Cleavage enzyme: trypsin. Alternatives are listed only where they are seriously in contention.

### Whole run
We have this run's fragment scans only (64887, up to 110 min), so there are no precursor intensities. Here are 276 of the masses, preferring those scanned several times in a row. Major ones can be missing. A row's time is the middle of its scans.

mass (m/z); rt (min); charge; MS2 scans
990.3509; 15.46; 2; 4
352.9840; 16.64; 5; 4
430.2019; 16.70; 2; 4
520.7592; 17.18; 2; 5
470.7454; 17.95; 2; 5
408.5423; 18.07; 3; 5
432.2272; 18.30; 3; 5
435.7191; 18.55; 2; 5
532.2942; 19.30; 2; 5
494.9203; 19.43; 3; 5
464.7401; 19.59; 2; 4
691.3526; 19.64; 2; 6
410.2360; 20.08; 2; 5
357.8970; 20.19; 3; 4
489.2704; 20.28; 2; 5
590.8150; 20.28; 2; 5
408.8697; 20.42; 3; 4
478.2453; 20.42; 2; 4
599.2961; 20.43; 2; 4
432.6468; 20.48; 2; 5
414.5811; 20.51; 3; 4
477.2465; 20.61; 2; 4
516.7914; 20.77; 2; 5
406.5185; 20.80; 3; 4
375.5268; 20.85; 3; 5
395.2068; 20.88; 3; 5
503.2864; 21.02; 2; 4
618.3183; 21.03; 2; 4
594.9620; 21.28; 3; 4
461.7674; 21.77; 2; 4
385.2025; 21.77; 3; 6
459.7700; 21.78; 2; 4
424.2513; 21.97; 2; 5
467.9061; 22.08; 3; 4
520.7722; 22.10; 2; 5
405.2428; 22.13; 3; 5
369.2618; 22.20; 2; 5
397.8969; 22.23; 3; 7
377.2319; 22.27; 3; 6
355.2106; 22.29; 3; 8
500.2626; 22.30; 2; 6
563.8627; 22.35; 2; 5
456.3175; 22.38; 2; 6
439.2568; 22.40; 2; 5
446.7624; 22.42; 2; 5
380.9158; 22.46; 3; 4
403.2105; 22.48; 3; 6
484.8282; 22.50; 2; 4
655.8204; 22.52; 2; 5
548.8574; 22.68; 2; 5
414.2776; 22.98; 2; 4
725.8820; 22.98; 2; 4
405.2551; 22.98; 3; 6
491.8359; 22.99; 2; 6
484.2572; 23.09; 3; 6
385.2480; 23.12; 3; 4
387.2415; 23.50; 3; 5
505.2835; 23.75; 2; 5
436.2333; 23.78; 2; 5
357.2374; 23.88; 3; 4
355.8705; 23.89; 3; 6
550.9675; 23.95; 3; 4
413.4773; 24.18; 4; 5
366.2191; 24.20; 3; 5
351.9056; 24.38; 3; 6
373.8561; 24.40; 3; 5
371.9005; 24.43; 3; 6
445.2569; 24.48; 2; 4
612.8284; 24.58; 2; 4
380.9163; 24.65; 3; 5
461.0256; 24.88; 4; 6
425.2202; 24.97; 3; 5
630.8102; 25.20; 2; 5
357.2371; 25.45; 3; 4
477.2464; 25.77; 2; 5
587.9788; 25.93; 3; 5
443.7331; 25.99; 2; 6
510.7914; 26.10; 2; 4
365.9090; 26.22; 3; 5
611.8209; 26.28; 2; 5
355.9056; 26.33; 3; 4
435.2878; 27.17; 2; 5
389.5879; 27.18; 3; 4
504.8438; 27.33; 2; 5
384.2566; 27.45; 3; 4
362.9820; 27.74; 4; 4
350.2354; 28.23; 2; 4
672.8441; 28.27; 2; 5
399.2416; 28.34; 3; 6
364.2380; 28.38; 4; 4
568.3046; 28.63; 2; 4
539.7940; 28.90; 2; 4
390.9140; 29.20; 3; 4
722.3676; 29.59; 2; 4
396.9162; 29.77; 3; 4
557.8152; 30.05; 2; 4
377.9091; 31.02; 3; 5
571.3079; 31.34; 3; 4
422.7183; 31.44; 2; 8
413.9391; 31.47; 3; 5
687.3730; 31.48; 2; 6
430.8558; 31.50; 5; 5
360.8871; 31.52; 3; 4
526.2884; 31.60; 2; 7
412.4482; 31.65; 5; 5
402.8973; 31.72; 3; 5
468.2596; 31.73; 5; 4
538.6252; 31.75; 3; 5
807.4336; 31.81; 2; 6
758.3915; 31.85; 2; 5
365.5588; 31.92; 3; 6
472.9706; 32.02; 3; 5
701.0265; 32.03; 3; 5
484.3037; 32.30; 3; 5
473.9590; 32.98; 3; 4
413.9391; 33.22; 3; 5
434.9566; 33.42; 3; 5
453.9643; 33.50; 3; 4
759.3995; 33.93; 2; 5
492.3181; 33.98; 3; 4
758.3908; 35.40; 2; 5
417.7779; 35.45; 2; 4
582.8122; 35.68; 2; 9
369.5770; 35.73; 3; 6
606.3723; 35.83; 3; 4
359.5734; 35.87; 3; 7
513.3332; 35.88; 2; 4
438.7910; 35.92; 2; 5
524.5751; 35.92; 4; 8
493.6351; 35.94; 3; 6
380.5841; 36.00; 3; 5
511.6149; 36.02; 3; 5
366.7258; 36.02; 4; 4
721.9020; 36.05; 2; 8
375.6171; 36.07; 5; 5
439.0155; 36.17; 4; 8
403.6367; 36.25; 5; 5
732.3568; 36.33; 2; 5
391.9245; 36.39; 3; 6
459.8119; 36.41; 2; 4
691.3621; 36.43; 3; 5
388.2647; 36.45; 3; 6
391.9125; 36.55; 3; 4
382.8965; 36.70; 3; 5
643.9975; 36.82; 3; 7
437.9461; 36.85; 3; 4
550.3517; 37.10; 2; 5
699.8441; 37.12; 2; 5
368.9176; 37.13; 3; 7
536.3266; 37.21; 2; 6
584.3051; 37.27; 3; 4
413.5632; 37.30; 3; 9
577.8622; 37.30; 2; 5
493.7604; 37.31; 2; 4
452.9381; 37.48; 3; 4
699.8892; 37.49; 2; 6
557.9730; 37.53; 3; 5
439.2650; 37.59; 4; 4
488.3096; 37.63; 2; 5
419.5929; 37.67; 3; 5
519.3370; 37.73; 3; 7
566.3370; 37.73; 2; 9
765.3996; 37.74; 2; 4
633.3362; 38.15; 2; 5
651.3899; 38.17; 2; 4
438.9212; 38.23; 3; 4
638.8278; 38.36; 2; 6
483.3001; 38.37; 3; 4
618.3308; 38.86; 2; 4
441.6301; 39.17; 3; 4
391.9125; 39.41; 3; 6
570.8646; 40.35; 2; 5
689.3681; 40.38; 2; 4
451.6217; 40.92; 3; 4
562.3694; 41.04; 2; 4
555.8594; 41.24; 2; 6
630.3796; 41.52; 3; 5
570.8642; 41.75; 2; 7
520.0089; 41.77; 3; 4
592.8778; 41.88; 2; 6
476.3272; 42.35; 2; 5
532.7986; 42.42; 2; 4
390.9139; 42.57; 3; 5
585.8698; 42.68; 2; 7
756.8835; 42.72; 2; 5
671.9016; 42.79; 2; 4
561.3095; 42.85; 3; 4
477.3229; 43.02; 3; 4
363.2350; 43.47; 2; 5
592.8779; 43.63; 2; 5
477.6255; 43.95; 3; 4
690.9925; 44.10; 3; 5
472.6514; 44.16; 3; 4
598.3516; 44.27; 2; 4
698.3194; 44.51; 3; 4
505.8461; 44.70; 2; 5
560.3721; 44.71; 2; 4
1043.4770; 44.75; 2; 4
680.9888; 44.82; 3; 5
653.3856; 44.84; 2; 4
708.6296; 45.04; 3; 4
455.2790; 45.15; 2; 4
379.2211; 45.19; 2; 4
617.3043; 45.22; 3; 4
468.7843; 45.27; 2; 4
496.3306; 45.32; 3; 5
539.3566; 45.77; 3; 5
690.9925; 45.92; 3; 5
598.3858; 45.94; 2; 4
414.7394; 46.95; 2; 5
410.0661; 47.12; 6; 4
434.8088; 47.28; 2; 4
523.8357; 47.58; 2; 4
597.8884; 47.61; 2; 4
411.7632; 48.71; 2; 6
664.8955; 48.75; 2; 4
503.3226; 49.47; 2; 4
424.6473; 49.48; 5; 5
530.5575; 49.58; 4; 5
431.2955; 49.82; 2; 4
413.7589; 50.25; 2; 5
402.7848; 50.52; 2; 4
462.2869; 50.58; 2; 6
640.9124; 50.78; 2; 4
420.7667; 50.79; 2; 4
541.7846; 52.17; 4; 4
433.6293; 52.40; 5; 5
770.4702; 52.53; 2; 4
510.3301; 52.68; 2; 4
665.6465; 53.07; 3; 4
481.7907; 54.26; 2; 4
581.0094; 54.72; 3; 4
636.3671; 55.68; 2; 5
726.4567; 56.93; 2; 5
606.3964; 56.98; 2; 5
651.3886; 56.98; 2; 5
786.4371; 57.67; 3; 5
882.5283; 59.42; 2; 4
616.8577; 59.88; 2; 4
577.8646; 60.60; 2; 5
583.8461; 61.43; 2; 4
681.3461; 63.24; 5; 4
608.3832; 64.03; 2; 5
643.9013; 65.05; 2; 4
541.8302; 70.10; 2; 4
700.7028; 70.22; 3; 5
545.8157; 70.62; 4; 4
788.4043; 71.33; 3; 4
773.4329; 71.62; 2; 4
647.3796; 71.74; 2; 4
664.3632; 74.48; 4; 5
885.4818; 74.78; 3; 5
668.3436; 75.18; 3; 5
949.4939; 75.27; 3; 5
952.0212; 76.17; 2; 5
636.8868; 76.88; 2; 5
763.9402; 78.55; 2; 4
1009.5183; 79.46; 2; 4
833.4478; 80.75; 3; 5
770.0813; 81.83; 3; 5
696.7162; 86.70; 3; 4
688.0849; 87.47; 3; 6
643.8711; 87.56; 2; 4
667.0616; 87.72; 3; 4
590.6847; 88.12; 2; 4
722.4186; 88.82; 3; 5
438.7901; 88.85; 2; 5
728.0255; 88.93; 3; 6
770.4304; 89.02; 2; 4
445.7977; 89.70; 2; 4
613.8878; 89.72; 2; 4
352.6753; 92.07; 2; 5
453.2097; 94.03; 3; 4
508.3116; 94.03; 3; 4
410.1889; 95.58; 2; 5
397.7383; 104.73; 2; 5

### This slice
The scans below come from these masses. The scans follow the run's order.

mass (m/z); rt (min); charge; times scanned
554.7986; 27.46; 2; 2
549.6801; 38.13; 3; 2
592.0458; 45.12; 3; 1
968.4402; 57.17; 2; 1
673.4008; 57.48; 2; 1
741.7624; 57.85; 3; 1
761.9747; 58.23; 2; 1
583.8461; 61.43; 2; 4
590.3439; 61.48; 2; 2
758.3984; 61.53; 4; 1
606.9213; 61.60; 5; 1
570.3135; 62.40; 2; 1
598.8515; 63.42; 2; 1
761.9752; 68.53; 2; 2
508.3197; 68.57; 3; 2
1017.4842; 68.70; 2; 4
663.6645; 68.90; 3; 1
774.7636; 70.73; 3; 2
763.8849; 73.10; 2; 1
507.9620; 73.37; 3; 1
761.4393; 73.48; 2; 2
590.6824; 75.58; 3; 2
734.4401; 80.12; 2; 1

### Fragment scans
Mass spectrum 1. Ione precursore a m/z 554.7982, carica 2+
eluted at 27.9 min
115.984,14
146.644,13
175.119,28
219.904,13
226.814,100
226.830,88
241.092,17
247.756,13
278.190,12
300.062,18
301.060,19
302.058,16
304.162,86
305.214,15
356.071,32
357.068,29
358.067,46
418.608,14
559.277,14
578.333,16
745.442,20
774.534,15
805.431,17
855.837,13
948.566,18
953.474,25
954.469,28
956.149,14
ID: unknown

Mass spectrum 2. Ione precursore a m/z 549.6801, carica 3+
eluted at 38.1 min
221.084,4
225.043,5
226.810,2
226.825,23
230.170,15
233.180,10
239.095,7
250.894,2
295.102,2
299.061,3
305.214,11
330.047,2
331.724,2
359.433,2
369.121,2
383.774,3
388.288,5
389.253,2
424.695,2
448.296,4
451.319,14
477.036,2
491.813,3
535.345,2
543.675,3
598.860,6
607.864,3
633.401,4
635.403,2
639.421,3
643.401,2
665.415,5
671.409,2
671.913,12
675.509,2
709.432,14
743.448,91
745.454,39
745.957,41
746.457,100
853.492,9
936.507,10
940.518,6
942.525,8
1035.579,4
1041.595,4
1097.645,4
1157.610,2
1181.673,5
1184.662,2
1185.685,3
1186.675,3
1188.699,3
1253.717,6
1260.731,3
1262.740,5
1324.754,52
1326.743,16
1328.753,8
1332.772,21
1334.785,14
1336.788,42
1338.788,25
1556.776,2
ID: [TMTpro]-GK[TMTpro]TSDVK[TMTpro]
Est. probability: 90%
Matched peaks: 305.214 is whole tag, 448.296 is b_3++, 451.319 is y_1, 491.813 is b_4++, 543.675 is parent-H2O+++, 598.860 is b_6++, 643.401 is y_6++, 665.415 is y_3, 853.492 is y_5, 1097.645 is b_5

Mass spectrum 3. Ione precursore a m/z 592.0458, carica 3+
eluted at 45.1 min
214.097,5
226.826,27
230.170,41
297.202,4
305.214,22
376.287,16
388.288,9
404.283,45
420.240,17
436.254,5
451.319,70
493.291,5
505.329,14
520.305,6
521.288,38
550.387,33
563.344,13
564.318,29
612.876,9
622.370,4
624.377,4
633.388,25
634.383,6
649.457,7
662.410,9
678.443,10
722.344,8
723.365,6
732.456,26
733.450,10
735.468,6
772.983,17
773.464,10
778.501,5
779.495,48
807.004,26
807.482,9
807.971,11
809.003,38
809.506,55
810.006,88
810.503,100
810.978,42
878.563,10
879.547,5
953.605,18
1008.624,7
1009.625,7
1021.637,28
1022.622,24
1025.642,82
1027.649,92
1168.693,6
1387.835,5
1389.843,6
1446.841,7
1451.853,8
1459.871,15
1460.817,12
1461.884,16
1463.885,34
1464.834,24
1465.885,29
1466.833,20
ID: [TMTpro]-GTK[TMTpro]TEVVK[TMTpro]
Est. probability: 90%
Matched peaks: 305.214 is whole tag, 451.319 is y_1, 550.387 is y_2, 563.344 is b_5++, 612.876 is b_6++, 649.457 is y_3, 662.410 is b_7++, 778.501 is y_4, 878.563 is b_3-NH3, 879.547 is y_5

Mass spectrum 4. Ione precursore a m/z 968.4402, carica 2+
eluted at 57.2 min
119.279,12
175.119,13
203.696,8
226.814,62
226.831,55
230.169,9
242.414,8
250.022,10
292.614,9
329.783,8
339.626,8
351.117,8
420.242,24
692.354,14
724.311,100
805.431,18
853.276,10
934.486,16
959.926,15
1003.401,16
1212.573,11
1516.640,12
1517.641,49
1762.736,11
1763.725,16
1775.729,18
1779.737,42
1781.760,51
ID: [TMTpro]-DGNTIEYDGMTMER
Est. probability: 90%
Matched peaks: 175.119 is y_1, 420.242 is b_1, 692.354 is b_4, 724.311 is y_6, 805.431 is b_5, 934.486 is b_6, 959.926 is parent-NH3++, 1212.573 is b_8, 1516.640 is y_13

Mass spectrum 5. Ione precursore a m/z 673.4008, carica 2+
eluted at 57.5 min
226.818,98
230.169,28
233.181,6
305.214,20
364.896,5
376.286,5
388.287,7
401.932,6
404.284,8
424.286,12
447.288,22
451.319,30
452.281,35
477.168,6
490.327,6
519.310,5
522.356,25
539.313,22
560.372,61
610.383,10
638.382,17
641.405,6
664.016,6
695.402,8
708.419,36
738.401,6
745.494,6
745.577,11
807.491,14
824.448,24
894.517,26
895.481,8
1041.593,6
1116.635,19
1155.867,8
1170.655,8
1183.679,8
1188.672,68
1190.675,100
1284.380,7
ID: [TMTpro]-FSVGEAK[TMTpro]
Est. probability: 98%
Matched peaks: 305.214 is whole tag, 424.286 is a_1, 451.319 is y_1, 452.281 is b_1, 522.356 is y_2, 539.313 is b_2, 610.383 is a_3, 638.382 is b_3, 695.402 is b_4, 708.419 is y_4, 807.491 is y_5, 824.448 is b_5, 894.517 is y_6, 895.481 is b_6

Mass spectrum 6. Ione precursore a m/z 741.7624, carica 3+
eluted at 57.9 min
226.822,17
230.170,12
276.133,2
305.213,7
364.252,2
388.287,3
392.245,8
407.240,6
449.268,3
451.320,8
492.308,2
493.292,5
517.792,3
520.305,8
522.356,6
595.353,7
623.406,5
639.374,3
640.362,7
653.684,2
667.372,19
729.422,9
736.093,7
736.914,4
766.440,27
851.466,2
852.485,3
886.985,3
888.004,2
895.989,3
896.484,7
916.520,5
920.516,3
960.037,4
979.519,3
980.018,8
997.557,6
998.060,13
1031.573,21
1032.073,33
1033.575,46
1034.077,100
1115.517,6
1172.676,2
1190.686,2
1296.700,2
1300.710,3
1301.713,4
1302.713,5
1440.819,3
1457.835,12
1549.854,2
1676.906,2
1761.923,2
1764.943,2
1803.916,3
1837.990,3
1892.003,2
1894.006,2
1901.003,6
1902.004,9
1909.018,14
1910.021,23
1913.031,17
ID: [TMTpro]-SGAFVPGIRPGEQTAK[TMTpro]
Est. probability: 99%
Matched peaks: 276.133 is int GAF, 305.213 is whole tag, 364.252 is a_1, 392.245 is b_1, 449.268 is b_2, 451.320 is y_1, 492.308 is a_3, 517.792 is y_7++, 520.305 is b_3, 522.356 is y_2, 595.353 is b_9++, 623.406 is y_3, 639.374 is a_4, 667.372 is b_4, 729.422 is y_11++, 736.093 is parent-NH3+++, 736.914 is b_12++, 766.440 is b_5, 851.466 is b_14++, 852.485 is y_13++, 886.985 is b_15++, 888.004 is y_14++, 916.520 is y_15++, 920.516 is b_7, 1172.676 is b_9-NH3, 1190.686 is y_8, 1440.819 is y_11-NH3, 1457.835 is y_11

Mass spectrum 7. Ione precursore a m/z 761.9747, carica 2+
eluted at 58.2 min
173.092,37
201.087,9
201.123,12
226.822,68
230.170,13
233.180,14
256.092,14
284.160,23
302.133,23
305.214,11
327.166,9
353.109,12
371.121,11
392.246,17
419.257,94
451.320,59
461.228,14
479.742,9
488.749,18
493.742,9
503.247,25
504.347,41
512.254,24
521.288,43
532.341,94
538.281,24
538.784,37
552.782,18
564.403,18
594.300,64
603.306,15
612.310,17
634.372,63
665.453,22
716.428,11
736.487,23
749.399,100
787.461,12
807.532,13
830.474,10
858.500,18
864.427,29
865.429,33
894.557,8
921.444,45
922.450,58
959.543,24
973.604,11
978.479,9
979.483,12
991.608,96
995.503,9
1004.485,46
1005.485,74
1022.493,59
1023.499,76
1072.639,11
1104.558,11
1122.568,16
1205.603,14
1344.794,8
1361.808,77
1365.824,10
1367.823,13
ID: [TMTpro]-NIPSAATIK[TMTpro]
Est. probability: 99%
Matched peaks: 305.214 is whole tag, 327.166 is int PSAA, 419.257 is b_1, 451.320 is y_1, 504.347 is a_2, 532.341 is b_2, 564.403 is y_2, 665.453 is y_3, 716.428 is b_4, 736.487 is y_4, 787.461 is b_5, 807.532 is y_5, 858.500 is b_6, 894.557 is y_6, 959.543 is b_7, 973.604 is y_7-H2O, 991.608 is y_7, 1072.639 is b_8

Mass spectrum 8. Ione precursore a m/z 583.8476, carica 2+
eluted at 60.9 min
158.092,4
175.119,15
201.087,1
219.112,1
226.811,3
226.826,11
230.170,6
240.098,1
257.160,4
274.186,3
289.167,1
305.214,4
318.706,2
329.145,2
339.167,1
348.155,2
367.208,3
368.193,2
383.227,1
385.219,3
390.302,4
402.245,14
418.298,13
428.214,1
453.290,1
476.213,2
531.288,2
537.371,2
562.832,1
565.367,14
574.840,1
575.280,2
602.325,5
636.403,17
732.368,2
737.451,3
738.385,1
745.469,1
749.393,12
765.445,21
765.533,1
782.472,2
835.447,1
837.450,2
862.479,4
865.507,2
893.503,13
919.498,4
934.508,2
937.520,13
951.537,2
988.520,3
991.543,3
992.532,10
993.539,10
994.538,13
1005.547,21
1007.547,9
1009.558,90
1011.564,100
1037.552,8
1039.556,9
ID: [TMTpro]-LFAEQVR
Est. probability: 99%
Matched peaks: 158.092 is y_1-NH3, 175.119 is y_1, 257.160 is y_2-NH3, 274.186 is y_2, 305.214 is whole tag, 329.145 is int AEQ, 348.155 is int FAE, 385.219 is y_3-NH3, 390.302 is a_1, 402.245 is y_3, 418.298 is b_1, 428.214 is int AEQV, 476.213 is int FAEQ, 531.288 is y_4, 537.371 is a_2, 565.367 is b_2, 574.840 is parent-H2O++, 602.325 is y_5, 636.403 is b_3, 732.368 is y_6-NH3, 737.451 is a_4, 749.393 is y_6, 765.445 is b_4, 865.507 is a_5, 893.503 is b_5

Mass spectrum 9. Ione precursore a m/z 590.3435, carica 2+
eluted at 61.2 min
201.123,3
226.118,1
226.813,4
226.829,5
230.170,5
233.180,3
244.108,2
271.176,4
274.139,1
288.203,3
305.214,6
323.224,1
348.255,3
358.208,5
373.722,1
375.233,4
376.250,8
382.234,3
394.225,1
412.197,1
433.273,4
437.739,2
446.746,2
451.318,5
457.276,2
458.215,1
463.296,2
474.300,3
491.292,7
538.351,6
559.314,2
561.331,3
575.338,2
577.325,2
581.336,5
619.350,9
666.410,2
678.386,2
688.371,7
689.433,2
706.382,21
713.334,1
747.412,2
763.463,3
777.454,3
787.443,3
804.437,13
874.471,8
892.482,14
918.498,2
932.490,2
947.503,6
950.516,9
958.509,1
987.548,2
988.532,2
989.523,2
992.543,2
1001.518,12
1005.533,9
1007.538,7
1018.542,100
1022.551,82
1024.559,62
ID: [TMTpro]-AGWSVSIR
Est. probability: 99%
Matched peaks: 271.176 is y_2-NH3, 274.139 is int SVS, 288.203 is y_2, 305.214 is whole tag, 348.255 is a_1, 358.208 is y_3-NH3, 375.233 is y_3, 376.250 is b_1, 433.273 is b_2, 457.276 is y_4-NH3, 474.300 is y_4, 561.331 is y_5, 581.336 is parent-H2O++, 619.350 is b_3, 678.386 is a_4, 688.371 is b_4-H2O, 706.382 is b_4, 747.412 is y_6, 787.443 is b_5-H2O, 804.437 is y_7, 874.471 is b_6-H2O, 892.482 is b_6, 987.548 is b_7-H2O

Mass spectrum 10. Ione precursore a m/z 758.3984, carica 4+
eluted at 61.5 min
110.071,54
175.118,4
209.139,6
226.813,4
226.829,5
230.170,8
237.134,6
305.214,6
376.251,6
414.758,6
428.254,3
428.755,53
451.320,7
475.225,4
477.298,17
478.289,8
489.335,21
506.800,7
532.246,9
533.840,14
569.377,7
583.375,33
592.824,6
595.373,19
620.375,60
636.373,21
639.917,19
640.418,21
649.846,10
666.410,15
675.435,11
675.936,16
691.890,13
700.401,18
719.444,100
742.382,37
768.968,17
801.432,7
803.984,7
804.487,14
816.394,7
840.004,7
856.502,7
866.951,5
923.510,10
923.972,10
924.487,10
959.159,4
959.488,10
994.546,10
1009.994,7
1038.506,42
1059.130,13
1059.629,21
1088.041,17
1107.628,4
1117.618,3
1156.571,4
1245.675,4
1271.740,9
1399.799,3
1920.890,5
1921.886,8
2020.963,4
ID: [TMTpro]-ALMVHVGGDNMSDQPK[TMTpro]PLGGGGER
Est. probability: 99%
Matched peaks: 110.071 is imm H, 175.118 is y_1, 209.139 is int VH-CO, 237.134 is int VH, 305.214 is whole tag, 376.251 is b_1, 428.755 is b_5++, 475.225 is y_5, 478.289 is b_6++, 489.335 is b_2, 506.800 is b_7++, 532.246 is y_6, 592.824 is b_9++, 620.375 is b_3, 636.373 is y_10++, 649.846 is b_10++, 691.890 is y_11-NH3++, 700.401 is y_11++, 719.444 is b_4, 742.382 is y_8, 801.432 is y_13++, 816.394 is b_13++, 856.502 is b_5, 866.951 is y_14++, 923.972 is y_15++, 1009.994 is y_17++, 1038.506 is y_18++, 1088.041 is y_19++, 1156.571 is y_20++, 1271.740 is y_10, 1399.799 is y_11
Likely interfering peptide: [TMTpro]-K[TMTpro]TDLVIAGEAAGSK[TMTpro]/3 at m/z 758.13, with 451.320 is y_1, 595.373 is y_3, 666.410 is y_4, 923.510 is y_7, 994.546 is y_8, 1107.628 is y_9

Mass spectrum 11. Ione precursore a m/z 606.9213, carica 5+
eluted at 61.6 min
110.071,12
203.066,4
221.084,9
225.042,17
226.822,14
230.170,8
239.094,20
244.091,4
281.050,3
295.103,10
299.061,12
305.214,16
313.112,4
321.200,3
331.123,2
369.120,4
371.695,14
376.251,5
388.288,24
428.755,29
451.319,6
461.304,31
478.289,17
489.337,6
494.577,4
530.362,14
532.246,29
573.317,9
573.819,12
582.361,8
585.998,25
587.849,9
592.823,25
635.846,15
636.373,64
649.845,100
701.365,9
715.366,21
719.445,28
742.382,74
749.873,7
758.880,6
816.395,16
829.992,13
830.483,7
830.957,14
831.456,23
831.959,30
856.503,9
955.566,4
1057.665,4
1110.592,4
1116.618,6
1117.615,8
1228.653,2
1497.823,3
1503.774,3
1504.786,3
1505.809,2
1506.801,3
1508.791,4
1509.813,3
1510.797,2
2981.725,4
The same neutral mass as scan 10, in a different charge state and at about the same time. Shared peaks include that scan's b_5++, b_6++, b_9++, b_10++, b_13++, y_6, y_8 and y_10++.
ID: [TMTpro]-ALMVHVGGDNMSDQPK[TMTpro]PLGGGGER
Est. probability: 99%
Matched peaks: 110.071 is imm H, 203.066 is int SD, 244.091 is int DQ, 305.214 is whole tag, 313.112 is int SDQ-H2O, 331.123 is int SDQ, 371.695 is y_8++, 376.251 is b_1, 428.755 is b_5++, 478.289 is b_6++, 489.337 is b_2, 530.362 is int PK[TMTpro], 532.246 is y_6, 587.849 is y_9++, 592.823 is b_9++, 636.373 is y_10++, 649.845 is b_10++, 715.366 is b_11++, 719.445 is b_4, 742.382 is y_8, 749.873 is b_12-H2O++, 758.880 is b_12++, 816.395 is b_13++, 856.503 is b_5, 955.566 is b_6

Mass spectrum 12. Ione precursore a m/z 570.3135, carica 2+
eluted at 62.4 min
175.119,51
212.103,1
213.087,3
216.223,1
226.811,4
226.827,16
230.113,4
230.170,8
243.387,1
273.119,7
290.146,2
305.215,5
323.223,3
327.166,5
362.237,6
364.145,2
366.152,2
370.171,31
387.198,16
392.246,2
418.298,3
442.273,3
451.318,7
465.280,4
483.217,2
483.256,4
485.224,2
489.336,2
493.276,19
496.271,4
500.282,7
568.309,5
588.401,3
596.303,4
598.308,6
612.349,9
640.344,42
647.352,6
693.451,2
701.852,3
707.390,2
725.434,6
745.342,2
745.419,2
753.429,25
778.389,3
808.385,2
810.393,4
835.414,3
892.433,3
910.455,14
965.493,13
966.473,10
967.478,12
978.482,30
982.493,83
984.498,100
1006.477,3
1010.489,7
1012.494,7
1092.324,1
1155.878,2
ID: [TMTpro]-GMFLPDR
Est. probability: 99%
Matched peaks: 175.119 is y_1, 273.119 is y_2-NH3, 290.146 is y_2, 305.215 is whole tag, 362.237 is b_1, 370.171 is y_3-NH3, 387.198 is y_3, 465.280 is a_2, 483.256 is y_4-NH3, 493.276 is b_2, 500.282 is y_4, 612.349 is a_3, 640.344 is b_3, 647.352 is y_5, 725.434 is a_4, 753.429 is b_4, 778.389 is y_6

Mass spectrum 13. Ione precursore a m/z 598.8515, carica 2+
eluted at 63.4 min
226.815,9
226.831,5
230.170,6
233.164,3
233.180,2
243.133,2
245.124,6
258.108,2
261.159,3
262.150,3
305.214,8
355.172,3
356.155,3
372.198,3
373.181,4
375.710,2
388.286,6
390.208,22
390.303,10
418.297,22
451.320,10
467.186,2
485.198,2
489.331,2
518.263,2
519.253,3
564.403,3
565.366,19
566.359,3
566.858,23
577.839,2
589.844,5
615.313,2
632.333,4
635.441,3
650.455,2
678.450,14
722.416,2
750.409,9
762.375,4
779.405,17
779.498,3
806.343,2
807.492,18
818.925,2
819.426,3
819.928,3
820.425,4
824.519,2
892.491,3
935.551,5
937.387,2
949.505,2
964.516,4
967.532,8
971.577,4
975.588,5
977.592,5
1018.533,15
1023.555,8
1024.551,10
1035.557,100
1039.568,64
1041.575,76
ID: [TMTpro]-IFLEQSR
Est. probability: 99%
Matched peaks: 245.124 is y_2-NH3, 262.150 is y_2, 305.214 is whole tag, 372.198 is y_3-H2O, 373.181 is y_3-NH3, 390.208 is y_3, 390.303 is a_1, 418.297 is b_1, 518.263 is int FLEQ, 519.253 is y_4, 565.366 is b_2, 589.844 is parent-H2O++, 615.313 is y_5-NH3, 632.333 is y_5, 650.455 is a_3, 678.450 is b_3, 762.375 is y_6-NH3, 779.405 is y_6, 779.498 is a_4, 807.492 is b_4, 935.551 is b_5

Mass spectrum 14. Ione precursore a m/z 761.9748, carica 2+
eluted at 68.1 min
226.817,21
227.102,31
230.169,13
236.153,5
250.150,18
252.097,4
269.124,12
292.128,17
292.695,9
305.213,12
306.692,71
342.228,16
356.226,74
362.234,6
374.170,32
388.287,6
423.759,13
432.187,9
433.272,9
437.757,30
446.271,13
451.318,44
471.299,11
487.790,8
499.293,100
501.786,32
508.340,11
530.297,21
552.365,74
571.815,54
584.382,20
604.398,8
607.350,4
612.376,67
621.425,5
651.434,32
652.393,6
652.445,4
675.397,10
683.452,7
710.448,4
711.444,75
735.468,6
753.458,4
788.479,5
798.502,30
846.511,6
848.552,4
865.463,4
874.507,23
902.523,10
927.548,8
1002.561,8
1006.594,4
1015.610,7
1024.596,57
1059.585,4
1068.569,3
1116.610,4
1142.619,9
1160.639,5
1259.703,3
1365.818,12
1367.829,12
ID: [TMTpro]-QIELNIGK[TMTpro]
Est. probability: 90%
Matched peaks: 305.213 is whole tag, 433.272 is b_1, 451.318 is y_1, 508.340 is y_2, 604.398 is y_3-NH3, 621.425 is y_3, 675.397 is b_3, 735.468 is y_4, 753.458 is parent-NH3++, 788.479 is b_4, 848.552 is y_5, 902.523 is b_5, 1015.610 is b_6
Likely interfering peptide: [TMTpro]-GHIVYQGTVPEFVTK[TMTpro]/3 at m/z 761.77, with 499.293 is b_2, 552.365 is y_2, 612.376 is b_3, 651.434 is y_3, 711.444 is b_4, 798.502 is y_4, 874.507 is b_5, 927.548 is y_5, 1002.561 is b_6, 1024.596 is y_6, 1059.585 is b_7, 1160.639 is b_8, 1259.703 is b_9

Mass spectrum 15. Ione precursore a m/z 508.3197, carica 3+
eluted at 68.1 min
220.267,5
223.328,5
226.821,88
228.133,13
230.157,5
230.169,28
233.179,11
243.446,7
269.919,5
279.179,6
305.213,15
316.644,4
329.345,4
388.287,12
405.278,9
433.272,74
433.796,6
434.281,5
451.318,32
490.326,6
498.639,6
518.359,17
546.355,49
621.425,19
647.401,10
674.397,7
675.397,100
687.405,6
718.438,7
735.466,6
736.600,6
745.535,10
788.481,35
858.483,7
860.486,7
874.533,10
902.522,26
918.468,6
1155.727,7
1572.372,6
The same neutral mass as scan 14, in a different charge state and at about the same time. Shared peaks include that scan's b_1, b_3, b_4, b_5, y_1, y_3 and y_4.
ID: [TMTpro]-QIELNIGK[TMTpro]
Est. probability: 99%
Matched peaks: 228.133 is int LN, 305.213 is whole tag, 405.278 is a_1, 433.272 is b_1, 451.318 is y_1, 490.326 is y_2-H2O, 518.359 is a_2, 546.355 is b_2, 621.425 is y_3, 647.401 is a_3, 675.397 is b_3, 718.438 is y_4-NH3, 735.466 is y_4, 788.481 is b_4, 874.533 is a_5, 902.522 is b_5

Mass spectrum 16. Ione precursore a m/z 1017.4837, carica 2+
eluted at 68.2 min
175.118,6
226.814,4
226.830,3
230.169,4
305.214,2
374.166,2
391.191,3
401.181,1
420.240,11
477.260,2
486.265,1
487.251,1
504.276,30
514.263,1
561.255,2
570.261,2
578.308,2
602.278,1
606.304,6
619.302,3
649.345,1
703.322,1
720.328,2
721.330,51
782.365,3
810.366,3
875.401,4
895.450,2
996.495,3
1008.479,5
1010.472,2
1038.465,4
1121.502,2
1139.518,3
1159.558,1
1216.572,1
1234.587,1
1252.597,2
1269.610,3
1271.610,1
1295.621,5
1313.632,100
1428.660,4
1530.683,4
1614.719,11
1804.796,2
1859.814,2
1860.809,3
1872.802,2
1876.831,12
ID: [TMTpro]-DGEDPGYTLYDLSER
Est. probability: 99%
Matched peaks: 175.118 is y_1, 305.214 is whole tag, 374.166 is y_3-NH3, 391.191 is y_3, 420.240 is b_1, 477.260 is b_2, 486.265 is y_4-H2O, 487.251 is y_4-NH3, 504.276 is y_4, 578.308 is a_3, 602.278 is y_5-NH3, 606.304 is b_3, 619.302 is y_5, 703.322 is b_4-H2O, 721.330 is b_4, 782.365 is y_6, 875.401 is b_6, 895.450 is y_7, 996.495 is y_8, 1008.479 is parent-H2O++, 1010.472 is a_7, 1038.465 is b_7, 1121.502 is b_8-H2O, 1139.518 is b_8, 1159.558 is y_9, 1216.572 is y_10, 1234.587 is b_9-H2O, 1252.597 is b_9, 1295.621 is y_11-H2O, 1313.632 is y_11, 1428.660 is y_12, 1530.683 is b_11, 1614.719 is y_14

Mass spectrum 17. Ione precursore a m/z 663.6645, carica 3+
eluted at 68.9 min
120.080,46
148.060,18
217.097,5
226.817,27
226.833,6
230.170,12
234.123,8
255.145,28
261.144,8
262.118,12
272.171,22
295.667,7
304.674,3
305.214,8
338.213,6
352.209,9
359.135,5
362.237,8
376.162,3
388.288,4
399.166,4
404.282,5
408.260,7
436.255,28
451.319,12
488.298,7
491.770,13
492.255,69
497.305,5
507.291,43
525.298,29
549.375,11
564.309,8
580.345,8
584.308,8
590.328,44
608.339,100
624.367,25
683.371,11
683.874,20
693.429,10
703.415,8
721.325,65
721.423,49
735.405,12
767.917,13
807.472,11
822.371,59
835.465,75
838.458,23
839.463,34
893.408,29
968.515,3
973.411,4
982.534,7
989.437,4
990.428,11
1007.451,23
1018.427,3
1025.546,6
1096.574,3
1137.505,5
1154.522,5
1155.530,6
ID: [TMTpro]-MATLNFNATGGDGYPR
Est. probability: 99%
Matched peaks: 120.080 is imm F, 234.123 is int NF-CO, 255.145 is y_2-NH3, 262.118 is int NF, 272.171 is y_2, 305.214 is whole tag, 376.162 is int NFN, 408.260 is a_1, 436.255 is b_1, 492.255 is y_4, 507.291 is b_2, 580.345 is a_3, 590.328 is b_3-H2O, 608.339 is b_3, 693.429 is a_4, 703.415 is b_4-H2O, 721.325 is y_7, 721.423 is b_4, 807.472 is a_5, 822.371 is y_8, 835.465 is b_5, 893.408 is y_9, 982.534 is b_6, 989.437 is y_10-H2O, 990.428 is y_10-NH3, 1007.451 is y_10, 1096.574 is b_7, 1154.522 is y_11, 1155.530 is y_11 iso1

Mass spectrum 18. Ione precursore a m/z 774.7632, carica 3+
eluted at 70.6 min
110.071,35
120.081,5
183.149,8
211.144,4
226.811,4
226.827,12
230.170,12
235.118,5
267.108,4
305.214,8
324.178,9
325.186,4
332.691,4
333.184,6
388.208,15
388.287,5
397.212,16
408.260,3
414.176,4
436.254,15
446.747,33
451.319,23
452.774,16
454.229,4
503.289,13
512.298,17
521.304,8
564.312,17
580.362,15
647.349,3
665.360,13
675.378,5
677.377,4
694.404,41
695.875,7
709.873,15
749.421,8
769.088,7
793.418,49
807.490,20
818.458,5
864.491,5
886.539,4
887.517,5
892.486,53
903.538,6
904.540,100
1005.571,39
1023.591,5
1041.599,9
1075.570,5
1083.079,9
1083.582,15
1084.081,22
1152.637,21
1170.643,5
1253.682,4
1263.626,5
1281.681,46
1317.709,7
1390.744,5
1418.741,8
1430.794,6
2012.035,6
ID: [TMTpro]-MQTQVLFEHPLNEK[TMTpro]
Est. probability: 99%
Matched peaks: 110.071 is imm H, 120.081 is imm F, 183.149 is int PL-CO, 211.144 is int PL, 235.118 is int HP, 267.108 is int EH, 305.214 is whole tag, 325.186 is int PLN, 408.260 is a_1, 414.176 is int FEH, 436.254 is b_1, 451.319 is y_1, 452.774 is y_5++, 454.229 is int PLNE, 512.298 is y_6-H2O++, 521.304 is y_6++, 564.312 is b_2, 580.362 is y_2, 647.349 is b_3-H2O, 665.360 is b_3, 677.377 is y_3-NH3, 694.404 is y_3, 709.873 is b_9++, 769.088 is parent-NH3+++, 793.418 is b_4, 807.490 is y_4, 864.491 is a_5, 887.517 is y_5-NH3, 892.486 is b_5, 904.540 is y_5, 1005.571 is b_6, 1023.591 is y_6-H2O, 1041.599 is y_6, 1152.637 is b_7, 1170.643 is y_7, 1253.682 is a_8, 1281.681 is b_8, 1317.709 is y_8, 1390.744 is a_9, 1418.741 is b_9, 1430.794 is y_9

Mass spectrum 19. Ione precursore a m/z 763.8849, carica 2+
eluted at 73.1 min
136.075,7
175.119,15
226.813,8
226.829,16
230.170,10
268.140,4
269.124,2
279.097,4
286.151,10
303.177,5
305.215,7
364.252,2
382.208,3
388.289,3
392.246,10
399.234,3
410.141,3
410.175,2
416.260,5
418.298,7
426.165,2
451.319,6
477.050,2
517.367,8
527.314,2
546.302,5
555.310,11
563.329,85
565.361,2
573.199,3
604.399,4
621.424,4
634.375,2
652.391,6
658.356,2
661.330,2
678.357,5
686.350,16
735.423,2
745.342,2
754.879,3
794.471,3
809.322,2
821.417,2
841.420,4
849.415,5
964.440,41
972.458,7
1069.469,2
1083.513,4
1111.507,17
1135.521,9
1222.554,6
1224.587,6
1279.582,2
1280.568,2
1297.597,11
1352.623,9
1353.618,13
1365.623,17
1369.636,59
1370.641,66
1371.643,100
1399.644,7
ID: [TMTpro]-SYMYDFIQR
Est. probability: 99%
Matched peaks: 136.075 is imm Y, 175.119 is y_1, 279.097 is int YD, 286.151 is y_2-NH3, 303.177 is y_2, 305.215 is whole tag, 364.252 is a_1, 392.246 is b_1, 399.234 is y_3-NH3, 410.141 is int MYD, 416.260 is y_3, 426.165 is int YDF, 527.314 is a_2, 546.302 is y_4-NH3, 555.310 is b_2, 563.329 is y_4, 573.199 is int YMYD, 658.356 is a_3, 661.330 is y_5-NH3, 678.357 is y_5, 686.350 is b_3, 754.879 is parent-H2O++, 821.417 is a_4, 841.420 is y_6, 849.415 is b_4, 964.440 is b_5, 972.458 is y_7, 1083.513 is a_6, 1111.507 is b_6, 1135.521 is y_8, 1224.587 is b_7

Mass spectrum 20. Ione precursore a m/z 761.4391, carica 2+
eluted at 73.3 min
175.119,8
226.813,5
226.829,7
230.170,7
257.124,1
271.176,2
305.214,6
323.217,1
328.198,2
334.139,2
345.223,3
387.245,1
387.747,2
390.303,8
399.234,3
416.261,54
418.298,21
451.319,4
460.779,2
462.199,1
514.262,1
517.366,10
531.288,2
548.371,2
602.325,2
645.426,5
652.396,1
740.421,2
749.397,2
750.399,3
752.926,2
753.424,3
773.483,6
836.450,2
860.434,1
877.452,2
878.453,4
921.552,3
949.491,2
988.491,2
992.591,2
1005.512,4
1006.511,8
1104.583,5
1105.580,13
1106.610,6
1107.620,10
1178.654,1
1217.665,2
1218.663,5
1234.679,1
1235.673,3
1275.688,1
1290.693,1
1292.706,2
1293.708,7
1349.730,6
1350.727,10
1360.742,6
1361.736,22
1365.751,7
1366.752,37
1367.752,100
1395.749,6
ID: [TMTpro]-LVQQFADAGIR
Est. probability: 99%
Matched peaks: 175.119 is y_1, 271.176 is y_2-NH3, 305.214 is whole tag, 328.198 is y_3-NH3, 334.139 is int FAD, 345.223 is y_3, 390.303 is a_1, 399.234 is y_4-NH3, 416.261 is y_4, 418.298 is b_1, 462.199 is int QFAD, 514.262 is y_5-NH3, 517.366 is b_2, 531.288 is y_5, 602.325 is y_6, 645.426 is b_3, 749.397 is y_7, 752.926 is parent-NH3++, 753.424 is parent-NH3++ iso1, 773.483 is b_4, 877.452 is y_8, 988.491 is y_9-NH3, 1005.512 is y_9, 1104.583 is y_10, 1106.610 is b_7, 1234.679 is b_9

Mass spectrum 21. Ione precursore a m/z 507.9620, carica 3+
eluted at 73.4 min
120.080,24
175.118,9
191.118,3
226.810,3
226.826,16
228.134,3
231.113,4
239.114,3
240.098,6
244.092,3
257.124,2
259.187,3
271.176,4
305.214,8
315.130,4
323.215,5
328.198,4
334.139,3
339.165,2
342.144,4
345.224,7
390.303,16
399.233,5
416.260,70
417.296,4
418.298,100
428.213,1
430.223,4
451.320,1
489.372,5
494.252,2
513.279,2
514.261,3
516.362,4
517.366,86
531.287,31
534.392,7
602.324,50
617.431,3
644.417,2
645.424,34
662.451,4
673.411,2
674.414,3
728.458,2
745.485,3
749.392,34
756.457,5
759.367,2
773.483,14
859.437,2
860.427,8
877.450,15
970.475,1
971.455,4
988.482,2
The same neutral mass as scan 20, in a different charge state and at about the same time. The peaks in common include that scan's b_4, y_1, y_3, y_4, y_5, y_6, y_7 and y_8.
ID: [TMTpro]-LVQQFADAGIR
Est. probability: 99%
Matched peaks: 120.080 is imm F, 175.118 is y_1, 228.134 is int VQ, 244.092 is int DAG, 257.124 is int QQ, 271.176 is y_2-NH3, 305.214 is whole tag, 315.130 is int ADAG, 328.198 is y_3-NH3, 334.139 is int FAD, 345.224 is y_3, 390.303 is a_1, 399.233 is y_4-NH3, 416.260 is y_4, 418.298 is b_1, 430.223 is y_8-H2O++, 489.372 is a_2, 494.252 is y_9-H2O++, 513.279 is y_5-H2O, 514.261 is y_5-NH3, 517.366 is b_2, 531.287 is y_5, 602.324 is y_6, 617.431 is a_3, 645.424 is b_3, 745.485 is a_4, 749.392 is y_7, 756.457 is b_4-NH3, 773.483 is b_4, 859.437 is y_8-H2O, 860.427 is y_8-NH3, 877.450 is y_8, 988.482 is y_9-NH3

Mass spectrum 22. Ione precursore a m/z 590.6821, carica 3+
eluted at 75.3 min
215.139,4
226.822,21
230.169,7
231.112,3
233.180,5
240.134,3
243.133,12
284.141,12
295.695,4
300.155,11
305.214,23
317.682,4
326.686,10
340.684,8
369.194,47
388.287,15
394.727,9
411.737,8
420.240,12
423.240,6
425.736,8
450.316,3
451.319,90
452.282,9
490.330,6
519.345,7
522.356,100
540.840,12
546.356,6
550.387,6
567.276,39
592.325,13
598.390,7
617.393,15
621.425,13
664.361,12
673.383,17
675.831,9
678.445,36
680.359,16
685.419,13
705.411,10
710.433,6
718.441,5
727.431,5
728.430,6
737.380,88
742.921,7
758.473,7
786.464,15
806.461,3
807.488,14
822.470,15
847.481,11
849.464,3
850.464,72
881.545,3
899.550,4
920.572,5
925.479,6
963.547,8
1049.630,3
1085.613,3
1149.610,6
ID: [TMTpro]-DM[Oxidation]IGILEGVAK[TMTpro]
Est. probability: 99%
Matched peaks: 215.139 is int LE-CO, 243.133 is int LE, 300.155 is int LEG, 305.214 is whole tag, 420.240 is b_1, 451.319 is y_1, 522.356 is y_2, 567.276 is b_2, 621.425 is y_3, 673.383 is b_4-CH4SO, 678.445 is y_4, 680.359 is b_3, 737.380 is b_4, 786.464 is b_5-CH4SO, 807.488 is y_5, 822.470 is a_5, 850.464 is b_5, 899.550 is b_6-CH4SO, 920.572 is y_6, 963.547 is b_6, 1085.613 is b_8-CH4SO, 1149.610 is b_8

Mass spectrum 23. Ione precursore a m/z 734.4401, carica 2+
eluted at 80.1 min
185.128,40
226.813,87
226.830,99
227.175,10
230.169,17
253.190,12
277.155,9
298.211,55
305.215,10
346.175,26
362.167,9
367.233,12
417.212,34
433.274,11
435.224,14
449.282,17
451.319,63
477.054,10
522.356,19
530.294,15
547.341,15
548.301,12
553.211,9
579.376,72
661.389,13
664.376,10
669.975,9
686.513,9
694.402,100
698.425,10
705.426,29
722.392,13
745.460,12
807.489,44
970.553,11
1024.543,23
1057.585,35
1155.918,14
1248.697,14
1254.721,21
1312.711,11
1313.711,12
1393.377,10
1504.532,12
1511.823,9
ID: IALISYIDGAK[TMTpro]
Est. probability: 99%
Matched peaks: 185.128 is b_2, 227.175 is int LI, 277.155 is int YI, 298.211 is b_3, 305.215 is whole tag, 451.319 is y_1, 522.356 is y_2, 579.376 is y_3, 661.389 is b_6, 694.402 is y_4, 807.489 is y_5, 970.553 is y_6, 1057.585 is y_7

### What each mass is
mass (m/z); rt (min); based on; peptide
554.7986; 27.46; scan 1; unknown
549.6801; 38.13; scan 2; [TMTpro]-GK[TMTpro]TSDVK[TMTpro]
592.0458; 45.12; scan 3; [TMTpro]-GTK[TMTpro]TEVVK[TMTpro]
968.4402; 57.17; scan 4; [TMTpro]-DGNTIEYDGMTMER
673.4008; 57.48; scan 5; [TMTpro]-FSVGEAK[TMTpro]
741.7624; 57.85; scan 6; [TMTpro]-SGAFVPGIRPGEQTAK[TMTpro]
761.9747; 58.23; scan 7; [TMTpro]-NIPSAATIK[TMTpro]
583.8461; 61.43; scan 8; [TMTpro]-LFAEQVR
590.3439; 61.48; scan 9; [TMTpro]-AGWSVSIR
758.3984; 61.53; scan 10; [TMTpro]-ALMVHVGGDNMSDQPK[TMTpro]PLGGGGER
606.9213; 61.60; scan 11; [TMTpro]-ALMVHVGGDNMSDQPK[TMTpro]PLGGGGER
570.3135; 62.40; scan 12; [TMTpro]-GMFLPDR
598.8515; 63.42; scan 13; [TMTpro]-IFLEQSR
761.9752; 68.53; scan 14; [TMTpro]-QIELNIGK[TMTpro]
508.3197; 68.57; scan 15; [TMTpro]-QIELNIGK[TMTpro]
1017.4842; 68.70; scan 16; [TMTpro]-DGEDPGYTLYDLSER
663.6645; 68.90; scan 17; [TMTpro]-MATLNFNATGGDGYPR
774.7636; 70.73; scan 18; [TMTpro]-MQTQVLFEHPLNEK[TMTpro]
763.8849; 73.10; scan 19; [TMTpro]-SYMYDFIQR
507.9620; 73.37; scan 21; [TMTpro]-LVQQFADAGIR
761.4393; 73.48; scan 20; [TMTpro]-LVQQFADAGIR
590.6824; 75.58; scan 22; [TMTpro]-DM[Oxidation]IGILEGVAK[TMTpro]
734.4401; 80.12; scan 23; IALISYIDGAK[TMTpro]